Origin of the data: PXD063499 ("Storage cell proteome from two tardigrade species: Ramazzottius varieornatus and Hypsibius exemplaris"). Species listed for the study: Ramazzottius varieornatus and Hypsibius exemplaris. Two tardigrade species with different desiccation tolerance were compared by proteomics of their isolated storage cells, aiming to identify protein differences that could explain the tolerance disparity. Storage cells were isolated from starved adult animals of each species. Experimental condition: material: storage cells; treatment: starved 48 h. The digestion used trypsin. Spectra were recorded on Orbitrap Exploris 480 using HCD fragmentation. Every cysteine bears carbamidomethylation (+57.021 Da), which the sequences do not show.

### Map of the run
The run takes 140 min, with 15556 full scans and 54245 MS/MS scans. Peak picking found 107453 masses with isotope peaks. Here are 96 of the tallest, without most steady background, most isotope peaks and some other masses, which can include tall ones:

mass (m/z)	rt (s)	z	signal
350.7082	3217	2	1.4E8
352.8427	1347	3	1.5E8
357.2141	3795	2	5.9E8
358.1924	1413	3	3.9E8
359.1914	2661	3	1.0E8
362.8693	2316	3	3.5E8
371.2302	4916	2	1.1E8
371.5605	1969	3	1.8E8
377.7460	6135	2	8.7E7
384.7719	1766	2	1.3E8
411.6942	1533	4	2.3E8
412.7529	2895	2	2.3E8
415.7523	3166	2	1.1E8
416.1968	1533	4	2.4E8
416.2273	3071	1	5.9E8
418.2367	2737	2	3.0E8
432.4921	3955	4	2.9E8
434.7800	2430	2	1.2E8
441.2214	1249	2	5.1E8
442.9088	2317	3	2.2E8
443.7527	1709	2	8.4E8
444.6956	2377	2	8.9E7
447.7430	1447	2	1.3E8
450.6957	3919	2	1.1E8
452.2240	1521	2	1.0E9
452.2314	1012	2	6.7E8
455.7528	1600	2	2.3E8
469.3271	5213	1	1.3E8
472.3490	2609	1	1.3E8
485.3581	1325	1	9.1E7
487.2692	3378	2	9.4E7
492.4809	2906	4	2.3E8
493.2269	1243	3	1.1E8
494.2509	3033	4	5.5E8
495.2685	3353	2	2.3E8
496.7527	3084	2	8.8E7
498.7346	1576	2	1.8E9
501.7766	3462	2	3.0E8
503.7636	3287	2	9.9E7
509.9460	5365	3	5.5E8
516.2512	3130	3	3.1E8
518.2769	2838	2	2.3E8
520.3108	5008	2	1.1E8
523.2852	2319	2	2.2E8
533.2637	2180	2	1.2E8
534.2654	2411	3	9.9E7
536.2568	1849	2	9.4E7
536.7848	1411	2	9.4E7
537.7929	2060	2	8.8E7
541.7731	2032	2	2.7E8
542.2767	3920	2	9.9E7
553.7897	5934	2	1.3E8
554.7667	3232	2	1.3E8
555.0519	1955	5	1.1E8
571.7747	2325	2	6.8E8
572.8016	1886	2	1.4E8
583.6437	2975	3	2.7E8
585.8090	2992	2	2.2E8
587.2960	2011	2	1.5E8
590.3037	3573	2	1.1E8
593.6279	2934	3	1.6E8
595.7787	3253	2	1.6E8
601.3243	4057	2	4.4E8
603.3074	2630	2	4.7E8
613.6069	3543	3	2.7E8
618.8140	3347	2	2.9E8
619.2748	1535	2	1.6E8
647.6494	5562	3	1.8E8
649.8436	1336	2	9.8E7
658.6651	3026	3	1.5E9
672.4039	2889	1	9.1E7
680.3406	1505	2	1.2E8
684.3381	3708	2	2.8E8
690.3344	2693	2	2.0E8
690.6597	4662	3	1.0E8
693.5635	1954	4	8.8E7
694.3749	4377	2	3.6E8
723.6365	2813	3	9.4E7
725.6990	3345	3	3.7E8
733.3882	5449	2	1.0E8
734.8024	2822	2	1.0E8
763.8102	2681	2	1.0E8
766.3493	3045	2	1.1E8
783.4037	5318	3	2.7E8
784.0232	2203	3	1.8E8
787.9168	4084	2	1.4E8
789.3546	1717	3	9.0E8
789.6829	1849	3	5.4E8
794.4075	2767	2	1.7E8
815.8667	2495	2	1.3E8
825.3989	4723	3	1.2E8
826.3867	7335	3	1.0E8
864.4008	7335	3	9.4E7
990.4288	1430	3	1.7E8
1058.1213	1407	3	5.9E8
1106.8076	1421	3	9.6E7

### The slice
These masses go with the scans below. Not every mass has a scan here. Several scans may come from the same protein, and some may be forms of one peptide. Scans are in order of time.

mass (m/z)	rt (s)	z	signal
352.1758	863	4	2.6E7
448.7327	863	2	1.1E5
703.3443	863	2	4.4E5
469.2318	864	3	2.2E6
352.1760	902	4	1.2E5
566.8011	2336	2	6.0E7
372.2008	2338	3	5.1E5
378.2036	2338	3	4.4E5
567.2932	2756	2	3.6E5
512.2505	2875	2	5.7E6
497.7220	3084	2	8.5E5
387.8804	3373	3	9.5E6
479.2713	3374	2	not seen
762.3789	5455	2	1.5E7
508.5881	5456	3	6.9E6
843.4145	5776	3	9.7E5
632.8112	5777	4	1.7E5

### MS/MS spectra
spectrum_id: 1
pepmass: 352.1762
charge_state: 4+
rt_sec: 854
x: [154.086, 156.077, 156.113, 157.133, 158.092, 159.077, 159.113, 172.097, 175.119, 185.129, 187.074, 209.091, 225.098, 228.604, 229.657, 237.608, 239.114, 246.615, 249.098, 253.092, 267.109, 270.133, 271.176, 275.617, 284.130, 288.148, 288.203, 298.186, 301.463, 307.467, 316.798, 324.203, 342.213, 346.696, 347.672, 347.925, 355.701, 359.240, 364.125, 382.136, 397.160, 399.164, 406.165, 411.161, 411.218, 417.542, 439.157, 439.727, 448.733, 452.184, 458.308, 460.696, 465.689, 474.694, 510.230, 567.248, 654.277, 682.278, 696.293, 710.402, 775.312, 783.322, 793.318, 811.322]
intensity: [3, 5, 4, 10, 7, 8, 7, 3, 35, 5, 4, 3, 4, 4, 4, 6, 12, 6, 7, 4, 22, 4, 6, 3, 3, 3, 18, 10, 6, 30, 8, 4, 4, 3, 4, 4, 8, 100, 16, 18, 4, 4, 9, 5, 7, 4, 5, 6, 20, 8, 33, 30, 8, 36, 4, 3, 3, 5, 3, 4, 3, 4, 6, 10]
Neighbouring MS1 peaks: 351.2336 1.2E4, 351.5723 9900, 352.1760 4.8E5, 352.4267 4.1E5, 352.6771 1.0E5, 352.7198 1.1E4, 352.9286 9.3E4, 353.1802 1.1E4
Identified fragments: 175.119 [y1 +R]; 288.203 [y2 +I]; 359.240 [y3 +A]; 458.308 [y4 +V]; 229.657 [y4(2+)]; 298.186 [y5(2+) +H]; 355.701 [y6(2+) +D]; 448.733 [y8(2+) +GE]; 267.109 [b2 +HE]; 382.136 [b3 +D]; 510.230 [b4 +K]; 567.248 [b5 +G]; 284.130 [b5(2+)]; 696.293 [b6 +E]; 811.322 [b7 +D]; 406.165 [b7(2+)]; 474.694 [b8(2+) +H]; 316.798 [b8(3+)]; 158.092 [y1-NH3]; 271.176 [y2-NH3]; 342.213 [y3-NH3]; 346.696 [y6-H2O(2+)]; 411.218 [y7-H2O(2+)]; 439.727 [y8-H2O(2+)]; 249.098 [b2-H2O]; 364.125 [b3-H2O]; 246.615 [b4-H2O(2+)]; 275.617 [b5-NH3(2+)]; 793.318 [b7-H2O]; 397.160 [b7-H2O(2+)]; 465.689 [b8-H2O(2+)]; 239.114 [a2]; 783.322 [a7]; 347.672 [p-H2O(4+)]; 157.133 [internal AI-CO]; 185.129 [internal AI]; 225.098 [internal DH-CO]; 253.092 [internal DH]; 439.157 [internal GEDH]; 347.925 [p-H2O(4+) M+1]
Top hit: HEDKGEDHVAIR
Assignment confidence: 0.99
From: HSP20-1 (RvY_01018-1, A0A1D1UF75)

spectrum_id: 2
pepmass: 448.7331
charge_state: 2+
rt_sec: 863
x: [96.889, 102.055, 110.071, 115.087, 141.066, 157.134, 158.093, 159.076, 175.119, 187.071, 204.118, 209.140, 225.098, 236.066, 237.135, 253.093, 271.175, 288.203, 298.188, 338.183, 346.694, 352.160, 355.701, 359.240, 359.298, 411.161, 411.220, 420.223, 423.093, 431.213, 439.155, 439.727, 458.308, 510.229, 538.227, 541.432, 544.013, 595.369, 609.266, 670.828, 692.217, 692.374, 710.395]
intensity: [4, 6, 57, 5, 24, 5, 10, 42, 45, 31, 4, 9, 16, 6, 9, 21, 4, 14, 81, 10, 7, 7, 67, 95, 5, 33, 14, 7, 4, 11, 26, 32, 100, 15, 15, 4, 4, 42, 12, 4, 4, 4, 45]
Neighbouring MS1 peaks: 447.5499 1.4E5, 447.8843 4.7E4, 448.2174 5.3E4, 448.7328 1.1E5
Against scan 1, this peptide measures about 509.22 Da lighter. Recurring here: that scan's y1, y2, y3, y4, y5(2+) and y6(2+). Moved by the same mass: that scan's b6 to 187.071 (b2 here).
Identified fragments: 175.119 [y1 +R]; 288.203 [y2 +I]; 359.240 [y3 +A]; 458.308 [y4 +V]; 595.369 [y5 +H]; 298.188 [y5(2+)]; 710.395 [y6 +D]; 355.701 [y6(2+)]; 420.223 [y7(2+) +E]; 187.071 [b2 +GE]; 439.155 [b4 +DH]; 538.227 [b5 +V]; 609.266 [b6 +A]; 158.093 [y1-NH3]; 271.175 [y2-NH3]; 346.694 [y6-H2O(2+)]; 411.220 [y7-H2O(2+)]; 159.076 [a2]; 411.161 [a4]; 510.229 [a5]; 439.727 [p-H2O(2+)]; 209.140 [internal HV-CO]; 225.098 [internal DH-CO]; 237.135 [internal HV]; 253.093 [internal DH]; 352.160 [internal DHV]; 102.055 [imm. E]; 110.071 [imm. H]
Top hit: GEDHVAIR
Assignment confidence: 0.99
From: HSP20-1 (RvY_01018-1, A0A1D1UF75)

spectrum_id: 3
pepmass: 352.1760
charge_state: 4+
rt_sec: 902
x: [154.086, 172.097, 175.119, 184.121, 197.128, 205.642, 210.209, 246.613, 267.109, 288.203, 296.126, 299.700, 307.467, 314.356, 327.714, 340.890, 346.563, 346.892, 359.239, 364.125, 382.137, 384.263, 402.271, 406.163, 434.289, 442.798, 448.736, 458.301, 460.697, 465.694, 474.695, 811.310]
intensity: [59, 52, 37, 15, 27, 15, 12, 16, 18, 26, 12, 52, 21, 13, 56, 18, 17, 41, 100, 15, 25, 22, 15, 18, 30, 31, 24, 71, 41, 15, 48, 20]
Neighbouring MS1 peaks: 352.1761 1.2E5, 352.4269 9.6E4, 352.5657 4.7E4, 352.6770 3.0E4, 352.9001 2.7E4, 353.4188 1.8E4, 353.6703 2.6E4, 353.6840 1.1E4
Same precursor as scan 1. Shared peaks include that scan's b7, b7(2+), b8(2+), y1, y2, y3, y4 and y8(2+).
Identified fragments: 175.119 [y1 +R]; 288.203 [y2 +I]; 359.239 [y3 +A]; 458.301 [y4 +V]; 448.736 [y8(2+)]; 267.109 [b2 +HE]; 382.137 [b3 +D]; 811.310 [b7]; 406.163 [b7(2+)]; 474.695 [b8(2+) +H]; 364.125 [b3-H2O]; 246.613 [b4-H2O(2+)]; 465.694 [b8-H2O(2+)]
Top hit: HEDKGEDHVAIR
Assignment confidence: 0.99
From: HSP20-1 (RvY_01018-1, A0A1D1UF75)

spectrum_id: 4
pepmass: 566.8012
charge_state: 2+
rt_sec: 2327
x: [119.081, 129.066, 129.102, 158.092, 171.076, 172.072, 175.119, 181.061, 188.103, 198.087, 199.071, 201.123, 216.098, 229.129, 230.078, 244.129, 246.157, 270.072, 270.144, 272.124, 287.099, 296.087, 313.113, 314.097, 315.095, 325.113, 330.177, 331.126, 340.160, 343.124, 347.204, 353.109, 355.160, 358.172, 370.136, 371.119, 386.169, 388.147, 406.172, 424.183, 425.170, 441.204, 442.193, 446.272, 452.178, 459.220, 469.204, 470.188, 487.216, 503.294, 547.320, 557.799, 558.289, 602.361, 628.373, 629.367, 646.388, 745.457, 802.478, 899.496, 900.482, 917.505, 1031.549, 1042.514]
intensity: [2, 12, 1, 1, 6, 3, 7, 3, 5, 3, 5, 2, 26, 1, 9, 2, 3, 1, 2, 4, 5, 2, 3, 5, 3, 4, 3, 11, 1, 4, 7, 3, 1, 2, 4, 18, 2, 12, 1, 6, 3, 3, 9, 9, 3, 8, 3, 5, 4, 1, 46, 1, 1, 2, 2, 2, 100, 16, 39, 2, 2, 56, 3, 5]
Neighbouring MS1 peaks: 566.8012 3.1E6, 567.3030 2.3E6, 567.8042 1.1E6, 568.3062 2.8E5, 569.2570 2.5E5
Identified fragments: 175.119 [y1 +R]; 246.157 [y2 +A]; 347.204 [y3 +T]; 446.272 [y4 +V]; 547.320 [y5 +T]; 646.388 [y6 +V]; 745.457 [y7 +V]; 802.478 [y8 +G]; 917.505 [y9 +D]; 1031.549 [y10 +N]; 216.098 [b2 +TN]; 331.126 [b3 +D]; 388.147 [b4 +G]; 487.216 [b5 +V]; 158.092 [y1-NH3]; 229.129 [y2-NH3]; 330.177 [y3-NH3]; 628.373 [y6-H2O]; 629.367 [y6-NH3]; 899.496 [y9-H2O]; 900.482 [y9-NH3]; 198.087 [b2-H2O]; 199.071 [b2-NH3]; 313.113 [b3-H2O]; 314.097 [b3-NH3]; 370.136 [b4-H2O]; 371.119 [b4-NH3]; 469.204 [b5-H2O]; 470.188 [b5-NH3]; 188.103 [a2]; 459.220 [a5]; 557.799 [p-H2O(2+)]; 558.289 [p-NH3(2+)]; 201.123 [internal VT]; 230.078 [internal ND]; 272.124 [internal DGV]; 287.099 [internal NDG]; 386.169 [internal NDGV]
Top hit: TNDGVVTVTAR
Assignment confidence: 0.99
From: HSP20-1 (RvY_01018-1, A0A1D1UF75)

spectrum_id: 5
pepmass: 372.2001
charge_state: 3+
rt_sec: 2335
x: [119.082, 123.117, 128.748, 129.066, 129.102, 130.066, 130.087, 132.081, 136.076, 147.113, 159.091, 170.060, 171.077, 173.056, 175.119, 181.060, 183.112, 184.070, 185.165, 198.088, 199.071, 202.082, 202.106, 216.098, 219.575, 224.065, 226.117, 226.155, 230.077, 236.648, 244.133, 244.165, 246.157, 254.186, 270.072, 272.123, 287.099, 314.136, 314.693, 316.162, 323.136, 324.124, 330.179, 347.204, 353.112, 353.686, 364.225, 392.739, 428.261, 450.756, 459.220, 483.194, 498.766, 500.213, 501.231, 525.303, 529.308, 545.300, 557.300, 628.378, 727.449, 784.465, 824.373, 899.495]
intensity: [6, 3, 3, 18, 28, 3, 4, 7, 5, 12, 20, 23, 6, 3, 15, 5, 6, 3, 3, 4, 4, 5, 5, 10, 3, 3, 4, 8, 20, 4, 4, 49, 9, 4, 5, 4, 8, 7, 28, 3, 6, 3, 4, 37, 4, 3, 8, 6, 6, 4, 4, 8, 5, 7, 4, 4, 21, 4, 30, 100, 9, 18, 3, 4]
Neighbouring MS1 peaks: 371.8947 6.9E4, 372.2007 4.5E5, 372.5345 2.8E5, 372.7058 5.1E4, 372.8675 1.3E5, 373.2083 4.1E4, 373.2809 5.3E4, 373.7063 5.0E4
Against scan 4, this peptide measures about 18.01 Da lighter. The peaks in common include scan 4's b2, y1, y2 and y3. Moved by the same mass: scan 4's y5 to 529.308, y6 to 628.378, y7 to 727.449, y8 to 784.465, y9 to 899.495.
Identified fragments: 175.119 [y1 +R]; 246.157 [y2 +A]; 347.204 [y3 +T]; 529.308 [y5 +T[-18.0106]V]; 628.378 [y6 +V]; 314.693 [y6(2+)]; 727.449 [y7 +V]; 364.225 [y7(2+)]; 784.465 [y8 +G]; 392.739 [y8(2+)]; 899.495 [y9 +D]; 216.098 [b2 +TN]; 330.179 [y3-NH3]; 428.261 [y4-H2O]; 498.766 [y10-NH3(2+)]; 198.088 [b2-H2O]; 199.071 [b2-NH3]; 173.056 [internal DG]; 183.112 [internal VT[-18.0106]]; 202.082 [internal ND-CO]; 230.077 [internal ND]; 272.123 [internal DGV]; 287.099 [internal NDG]
Top hit: TNDGVVT[-18.0106]VTAR
Assignment confidence: 0.75
From: HSP20-1 (RvY_01018-1, A0A1D1UF75), if the peptide is right

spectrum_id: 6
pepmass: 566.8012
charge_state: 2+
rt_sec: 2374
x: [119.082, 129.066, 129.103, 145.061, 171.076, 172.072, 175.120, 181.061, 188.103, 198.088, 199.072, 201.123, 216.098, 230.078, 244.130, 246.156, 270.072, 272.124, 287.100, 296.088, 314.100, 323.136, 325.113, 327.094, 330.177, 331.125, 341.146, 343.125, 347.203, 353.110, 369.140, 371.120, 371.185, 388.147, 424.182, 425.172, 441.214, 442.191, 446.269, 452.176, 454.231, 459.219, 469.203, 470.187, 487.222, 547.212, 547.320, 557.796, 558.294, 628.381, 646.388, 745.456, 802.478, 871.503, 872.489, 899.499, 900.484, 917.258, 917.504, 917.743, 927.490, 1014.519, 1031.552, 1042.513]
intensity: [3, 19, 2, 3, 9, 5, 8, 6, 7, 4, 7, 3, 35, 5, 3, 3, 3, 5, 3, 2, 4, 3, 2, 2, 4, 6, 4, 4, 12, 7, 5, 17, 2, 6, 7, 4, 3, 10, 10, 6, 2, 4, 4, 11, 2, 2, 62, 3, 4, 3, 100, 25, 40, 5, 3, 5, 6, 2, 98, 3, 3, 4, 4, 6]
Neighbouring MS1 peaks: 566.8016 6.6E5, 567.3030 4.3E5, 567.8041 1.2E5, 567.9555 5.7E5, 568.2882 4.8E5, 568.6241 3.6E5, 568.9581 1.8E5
The same precursor as scan 4. Recurring here: that scan's y3, y4, y5, y6, y7, y8, y9 and y10.
Identified fragments: 175.120 [y1 +R]; 246.156 [y2 +A]; 347.203 [y3 +T]; 446.269 [y4 +V]; 547.320 [y5 +T]; 646.388 [y6 +V]; 745.456 [y7 +V]; 802.478 [y8 +G]; 917.504 [y9 +D]; 1031.552 [y10 +N]; 216.098 [b2 +TN]; 331.125 [b3 +D]; 388.147 [b4 +G]; 330.177 [y3-NH3]; 628.381 [y6-H2O]; 899.499 [y9-H2O]; 900.484 [y9-NH3]; 1014.519 [y10-NH3]; 198.088 [b2-H2O]; 199.072 [b2-NH3]; 314.100 [b3-NH3]; 371.120 [b4-NH3]; 469.203 [b5-H2O]; 470.187 [b5-NH3]; 188.103 [a2]; 557.796 [p-H2O(2+)]; 558.294 [p-NH3(2+)]; 201.123 [internal VT]; 230.078 [internal ND]; 272.124 [internal DGV]; 287.100 [internal NDG]
Top hit: TNDGVVTVTAR
Assignment confidence: 0.99
From: HSP20-1 (RvY_01018-1, A0A1D1UF75)

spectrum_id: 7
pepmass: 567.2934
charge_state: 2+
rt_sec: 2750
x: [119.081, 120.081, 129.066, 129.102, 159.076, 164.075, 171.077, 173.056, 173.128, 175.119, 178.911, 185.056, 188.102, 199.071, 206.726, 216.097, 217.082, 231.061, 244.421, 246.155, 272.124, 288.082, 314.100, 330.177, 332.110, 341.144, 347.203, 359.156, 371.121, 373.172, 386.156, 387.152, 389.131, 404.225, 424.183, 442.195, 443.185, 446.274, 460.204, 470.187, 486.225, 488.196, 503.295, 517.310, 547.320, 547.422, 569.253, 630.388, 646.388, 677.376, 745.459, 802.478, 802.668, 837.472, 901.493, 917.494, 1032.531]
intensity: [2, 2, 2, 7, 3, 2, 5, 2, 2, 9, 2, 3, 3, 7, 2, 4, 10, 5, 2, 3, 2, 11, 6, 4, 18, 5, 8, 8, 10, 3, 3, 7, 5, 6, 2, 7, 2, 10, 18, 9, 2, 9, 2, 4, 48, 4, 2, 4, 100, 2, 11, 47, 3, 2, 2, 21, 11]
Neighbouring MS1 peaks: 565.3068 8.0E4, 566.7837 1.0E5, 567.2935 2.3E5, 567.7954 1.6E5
Relative to scan 4, this peptide measures about 0.98 Da heavier. Shared peaks include that scan's y2, y3, y4, y5, y6, y7, y8 and y9. Moved by the same mass: scan 4's b2 to 217.082, b3 to 332.110, b4 to 389.131, b5 to 488.196, y10 to 1032.531.
Identified fragments: 175.119 [y1 +R]; 246.155 [y2 +A]; 347.203 [y3 +T]; 446.274 [y4 +V]; 547.320 [y5 +T]; 646.388 [y6 +V]; 745.459 [y7 +V]; 802.478 [y8 +G]; 917.494 [y9 +D]; 1032.531 [y10 +N[+0.9840]]; 217.082 [b2 +TN[+0.9840]]; 332.110 [b3 +D]; 389.131 [b4 +G]; 488.196 [b5 +V]; 330.177 [y3-NH3]; 199.071 [b2-H2O]; 314.100 [b3-H2O]; 371.121 [b4-H2O]; 470.187 [b5-H2O]; 569.253 [b6-H2O]; 460.204 [a5]; 173.056 [internal DG]; 231.061 [internal N[+0.9840]D]; 272.124 [internal DGV]; 288.082 [internal N[+0.9840]DG]; 387.152 [internal N[+0.9840]DGV]
Top hit: TN[+0.9840]DGVVTVTAR
Assignment confidence: 0.99
From: HSP20-1 (RvY_01018-1, A0A1D1UF75)

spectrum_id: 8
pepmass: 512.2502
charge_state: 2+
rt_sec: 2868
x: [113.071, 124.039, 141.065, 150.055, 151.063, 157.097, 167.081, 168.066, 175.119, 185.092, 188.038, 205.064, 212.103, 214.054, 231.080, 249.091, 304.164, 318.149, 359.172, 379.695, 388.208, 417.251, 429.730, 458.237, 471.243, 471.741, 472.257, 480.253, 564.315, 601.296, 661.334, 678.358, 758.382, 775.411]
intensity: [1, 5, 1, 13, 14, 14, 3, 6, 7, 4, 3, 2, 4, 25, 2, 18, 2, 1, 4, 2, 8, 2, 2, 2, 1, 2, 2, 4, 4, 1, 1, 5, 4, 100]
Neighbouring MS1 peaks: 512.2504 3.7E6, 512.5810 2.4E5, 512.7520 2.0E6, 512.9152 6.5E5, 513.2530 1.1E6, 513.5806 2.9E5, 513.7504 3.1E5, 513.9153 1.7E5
Identified fragments: 175.119 [y1 +R]; 304.164 [y2 +E]; 564.315 [y4 +FI]; 678.358 [y5 +N]; 775.411 [y6 +P]; 388.208 [y6(2+)]; 249.091 [b2 +TM[+15.9949]]; 661.334 [y5-NH3]; 758.382 [y6-NH3]; 379.695 [y6-NH3(2+)]; 185.092 [b2-CH4SO]; 231.080 [b2-H2O]; 318.149 [a3]; 480.253 [p-CH4SO(2+)]; 212.103 [internal PN]; 359.172 [internal PNF]; 472.257 [internal PNFI]; 601.296 [internal PNFIE]
Top hit: TM[+15.9949]PNFIER
Assignment confidence: 0.99
From: HSP20-1 (RvY_01018-1, A0A1D1UF75)

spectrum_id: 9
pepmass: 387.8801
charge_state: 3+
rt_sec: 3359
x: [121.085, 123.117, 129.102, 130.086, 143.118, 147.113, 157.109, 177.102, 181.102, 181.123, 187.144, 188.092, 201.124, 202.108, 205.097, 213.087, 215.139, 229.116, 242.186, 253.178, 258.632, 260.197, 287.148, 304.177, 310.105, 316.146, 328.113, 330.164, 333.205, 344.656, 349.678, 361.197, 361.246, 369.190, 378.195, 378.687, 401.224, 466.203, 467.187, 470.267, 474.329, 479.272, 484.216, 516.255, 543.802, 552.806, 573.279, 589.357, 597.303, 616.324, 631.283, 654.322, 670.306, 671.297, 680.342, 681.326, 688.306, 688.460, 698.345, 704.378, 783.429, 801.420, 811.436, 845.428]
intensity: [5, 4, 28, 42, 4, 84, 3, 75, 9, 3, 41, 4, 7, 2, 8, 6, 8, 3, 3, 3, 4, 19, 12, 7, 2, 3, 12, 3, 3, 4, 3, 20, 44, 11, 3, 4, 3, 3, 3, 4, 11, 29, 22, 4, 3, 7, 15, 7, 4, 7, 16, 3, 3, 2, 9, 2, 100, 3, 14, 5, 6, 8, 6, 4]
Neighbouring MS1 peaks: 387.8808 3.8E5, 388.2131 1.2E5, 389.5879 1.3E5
Identified fragments: 147.113 [y1 +K]; 260.197 [y2 +I]; 361.246 [y3 +T]; 181.123 [y3(2+)]; 474.329 [y4 +I]; 589.357 [y5 +D]; 704.378 [y6 +D]; 401.224 [y7(2+) +P]; 479.272 [y8(2+) +R]; 552.806 [y9(2+) +F]; 205.097 [b2 +GF]; 361.197 [b3 +R]; 181.102 [b3(2+)]; 573.279 [b5 +PD]; 688.306 [b6 +D]; 344.656 [b6(2+)]; 129.102 [y1-H2O]; 130.086 [y1-NH3]; 242.186 [y2-H2O]; 783.429 [y7-H2O]; 470.267 [y8-H2O(2+)]; 543.802 [y9-H2O(2+)]; 177.102 [a2]; 333.205 [a3]; 187.144 [internal IT-CO]; 213.087 [internal PD]; 215.139 [internal IT]; 304.177 [internal FR]; 328.113 [internal PDD]; 330.164 [internal DIT]; 369.190 [internal RPD]; 484.216 [internal RPDD]; 516.255 [internal FRPD]
Top hit: GFRPDDITIK
Assignment confidence: 0.99
From: HSP20-1 (RvY_01018-1, A0A1D1UF75)

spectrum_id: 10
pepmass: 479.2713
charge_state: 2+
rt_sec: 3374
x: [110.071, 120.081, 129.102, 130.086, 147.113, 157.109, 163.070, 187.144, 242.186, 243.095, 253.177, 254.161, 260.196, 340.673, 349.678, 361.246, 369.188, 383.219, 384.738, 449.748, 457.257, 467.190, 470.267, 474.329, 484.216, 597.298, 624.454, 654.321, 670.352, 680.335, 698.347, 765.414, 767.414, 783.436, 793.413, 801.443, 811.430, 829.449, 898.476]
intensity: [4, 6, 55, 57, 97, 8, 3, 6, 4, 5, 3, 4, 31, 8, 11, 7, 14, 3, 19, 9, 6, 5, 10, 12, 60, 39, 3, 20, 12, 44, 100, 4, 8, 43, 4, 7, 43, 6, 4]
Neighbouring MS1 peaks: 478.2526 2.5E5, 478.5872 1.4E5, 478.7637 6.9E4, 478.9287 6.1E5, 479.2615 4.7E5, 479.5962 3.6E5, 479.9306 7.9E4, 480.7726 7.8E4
Relative to scan 9, the neutral mass is about 204.09 Da lighter. Recurring here: scan 9's y1, y2, y3 and y4. Shifted by that mass: scan 9's b5 to 369.188 (b3 here), b6 to 484.216 (b4 here).
Identified fragments: 147.113 [y1 +K]; 260.196 [y2 +I]; 361.246 [y3 +T]; 474.329 [y4 +I]; 801.443 [y7 +PDD]; 254.161 [b2 +RP]; 369.188 [b3 +D]; 484.216 [b4 +D]; 597.298 [b5 +I]; 698.347 [b6 +T]; 349.678 [b6(2+)]; 811.430 [b7 +I]; 129.102 [y1-H2O]; 130.086 [y1-NH3]; 242.186 [y2-H2O]; 467.190 [b4-NH3]; 680.335 [b6-H2O]; 340.673 [b6-H2O(2+)]; 793.413 [b7-H2O]; 670.352 [a6]; 783.436 [a7]; 470.267 [p-H2O(2+)]
Top hit: RPDDITIK
Assignment confidence: 0.99
From: HSP20-1 (RvY_01018-1, A0A1D1UF75)

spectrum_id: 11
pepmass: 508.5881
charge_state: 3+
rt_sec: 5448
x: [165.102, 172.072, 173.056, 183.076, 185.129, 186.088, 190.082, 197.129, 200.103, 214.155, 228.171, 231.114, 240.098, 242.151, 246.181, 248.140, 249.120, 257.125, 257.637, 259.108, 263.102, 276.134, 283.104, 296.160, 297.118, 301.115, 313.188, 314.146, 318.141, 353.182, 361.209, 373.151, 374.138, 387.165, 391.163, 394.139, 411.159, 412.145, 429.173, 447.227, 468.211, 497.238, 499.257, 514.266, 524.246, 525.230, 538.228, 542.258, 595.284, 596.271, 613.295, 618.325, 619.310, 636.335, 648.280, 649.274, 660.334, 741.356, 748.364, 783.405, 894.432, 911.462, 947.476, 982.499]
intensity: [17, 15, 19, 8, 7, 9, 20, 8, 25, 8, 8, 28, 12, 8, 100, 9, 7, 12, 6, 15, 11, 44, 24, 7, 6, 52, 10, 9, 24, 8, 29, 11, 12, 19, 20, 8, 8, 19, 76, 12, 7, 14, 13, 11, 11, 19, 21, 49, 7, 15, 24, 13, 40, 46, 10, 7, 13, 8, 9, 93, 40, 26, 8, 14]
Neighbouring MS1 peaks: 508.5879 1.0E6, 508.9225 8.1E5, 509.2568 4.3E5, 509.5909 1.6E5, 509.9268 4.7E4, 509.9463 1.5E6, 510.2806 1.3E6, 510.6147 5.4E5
Identified fragments: 246.181 [y2 +VK]; 361.209 [y3 +D]; 636.335 [y5 +QF]; 783.405 [y6 +F]; 911.462 [y7 +Q]; 982.499 [y8 +A]; 173.056 [b2 +DG]; 301.115 [b3 +Q]; 429.173 [b4 +Q]; 542.258 [b5 +L]; 613.295 [b6 +A]; 741.356 [b7 +Q]; 228.171 [y2-H2O]; 618.325 [y5-H2O]; 619.310 [y5-NH3]; 894.432 [y7-NH3]; 447.227 [y7-H2O(2+)]; 283.104 [b3-H2O]; 411.159 [b4-H2O]; 412.145 [b4-NH3]; 524.246 [b5-H2O]; 525.230 [b5-NH3]; 595.284 [b6-H2O]; 596.271 [b6-NH3]; 514.266 [a5]; 185.129 [internal LA]; 186.088 [internal GQ]; 200.103 [internal AQ]; 214.155 [internal QL-CO]; 242.151 [internal QL]; 248.140 [internal QF-CO]; 257.125 [internal QQ]; 263.102 [internal FD]; 276.134 [internal QF]; 313.188 [internal QLA]; 314.146 [internal GQQ]; 391.163 [internal QFD]; 538.228 [internal FQFD]
Top hit: DGQQLAQFQFDVK
Assignment confidence: 0.99
From: HSP20-1 (RvY_01018-1, A0A1D1UF75)

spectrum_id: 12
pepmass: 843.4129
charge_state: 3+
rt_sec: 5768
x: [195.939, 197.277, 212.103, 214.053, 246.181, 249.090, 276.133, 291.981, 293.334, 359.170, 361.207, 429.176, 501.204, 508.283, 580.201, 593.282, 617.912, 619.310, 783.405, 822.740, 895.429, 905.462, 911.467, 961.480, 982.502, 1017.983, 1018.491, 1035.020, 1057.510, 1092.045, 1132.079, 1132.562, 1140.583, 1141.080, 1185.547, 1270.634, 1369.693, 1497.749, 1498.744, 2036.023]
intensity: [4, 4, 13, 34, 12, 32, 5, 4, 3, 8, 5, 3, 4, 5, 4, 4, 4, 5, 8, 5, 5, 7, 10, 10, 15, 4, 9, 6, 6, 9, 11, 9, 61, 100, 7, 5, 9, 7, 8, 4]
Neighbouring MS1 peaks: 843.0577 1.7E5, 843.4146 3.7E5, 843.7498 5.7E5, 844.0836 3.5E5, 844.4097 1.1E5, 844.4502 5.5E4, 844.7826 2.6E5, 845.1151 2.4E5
Relative to scan 11, this peptide measures about 1004.47 Da heavier. Shared peaks include scan 11's y2, y3, y6, y7 and y8.
Identified fragments: 246.181 [y2 +VK]; 361.207 [y3 +D]; 508.283 [y4 +F]; 783.405 [y6 +FQ]; 911.467 [y7 +Q]; 982.502 [y8 +A]; 961.480 [y16(2+)]; 1035.020 [y17(2+) +F]; 1092.045 [y18(2+) +N]; 1140.583 [y19(2+) +P]; 249.090 [b2 +TM[+15.9949]]; 619.310 [y5-NH3]; 1132.079 [y19-NH3(2+)]; 212.103 [internal PN]; 276.133 [internal QF]; 359.170 [internal PNF]; 429.176 [internal DGQQ]; 1141.080 [y19(2+) M+1]
Top hit: TM[+15.9949]PNFIERDGQQLAQFQFDVK
Assignment confidence: 0.99
From: HSP20-1 (RvY_01018-1, A0A1D1UF75)

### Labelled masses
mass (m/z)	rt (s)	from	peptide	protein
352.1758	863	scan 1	HEDKGEDHVAIR	HSP20-1 (A0A1D1UF75)
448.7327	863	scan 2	GEDHVAIR	HSP20-1 (A0A1D1UF75)
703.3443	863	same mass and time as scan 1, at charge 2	HEDKGEDHVAIR	HSP20-1 (A0A1D1UF75)
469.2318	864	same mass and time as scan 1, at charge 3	HEDKGEDHVAIR	HSP20-1 (A0A1D1UF75)
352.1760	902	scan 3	HEDKGEDHVAIR	HSP20-1 (A0A1D1UF75)
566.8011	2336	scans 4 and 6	TNDGVVTVTAR	HSP20-1 (A0A1D1UF75)
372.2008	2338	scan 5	TNDGVVT[-18.0106]VTAR (uncertain)	HSP20-1 (A0A1D1UF75), if the peptide is right
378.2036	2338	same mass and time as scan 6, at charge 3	TNDGVVTVTAR	HSP20-1 (A0A1D1UF75)
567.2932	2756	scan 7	TN[+0.9840]DGVVTVTAR	HSP20-1 (A0A1D1UF75)
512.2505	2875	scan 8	TM[+15.9949]PNFIER	HSP20-1 (A0A1D1UF75)
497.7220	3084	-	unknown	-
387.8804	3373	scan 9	GFRPDDITIK	HSP20-1 (A0A1D1UF75)
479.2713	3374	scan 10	RPDDITIK	HSP20-1 (A0A1D1UF75)
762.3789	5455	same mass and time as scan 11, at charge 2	DGQQLAQFQFDVK	HSP20-1 (A0A1D1UF75)
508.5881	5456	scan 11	DGQQLAQFQFDVK	HSP20-1 (A0A1D1UF75)
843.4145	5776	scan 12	TM[+15.9949]PNFIERDGQQLAQFQFDVK	HSP20-1 (A0A1D1UF75)
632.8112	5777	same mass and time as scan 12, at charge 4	TM[+15.9949]PNFIERDGQQLAQFQFDVK	HSP20-1 (A0A1D1UF75)

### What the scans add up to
- Scans 1, 2, 3, 4, 6, 7, 8, 9, 10, 11 and 12: 8 peptides of HSP20-1 (RvY_01018-1, A0A1D1UF75). These scans cover residues 79-132 of its 192 residues. Scan 5 may belong here too.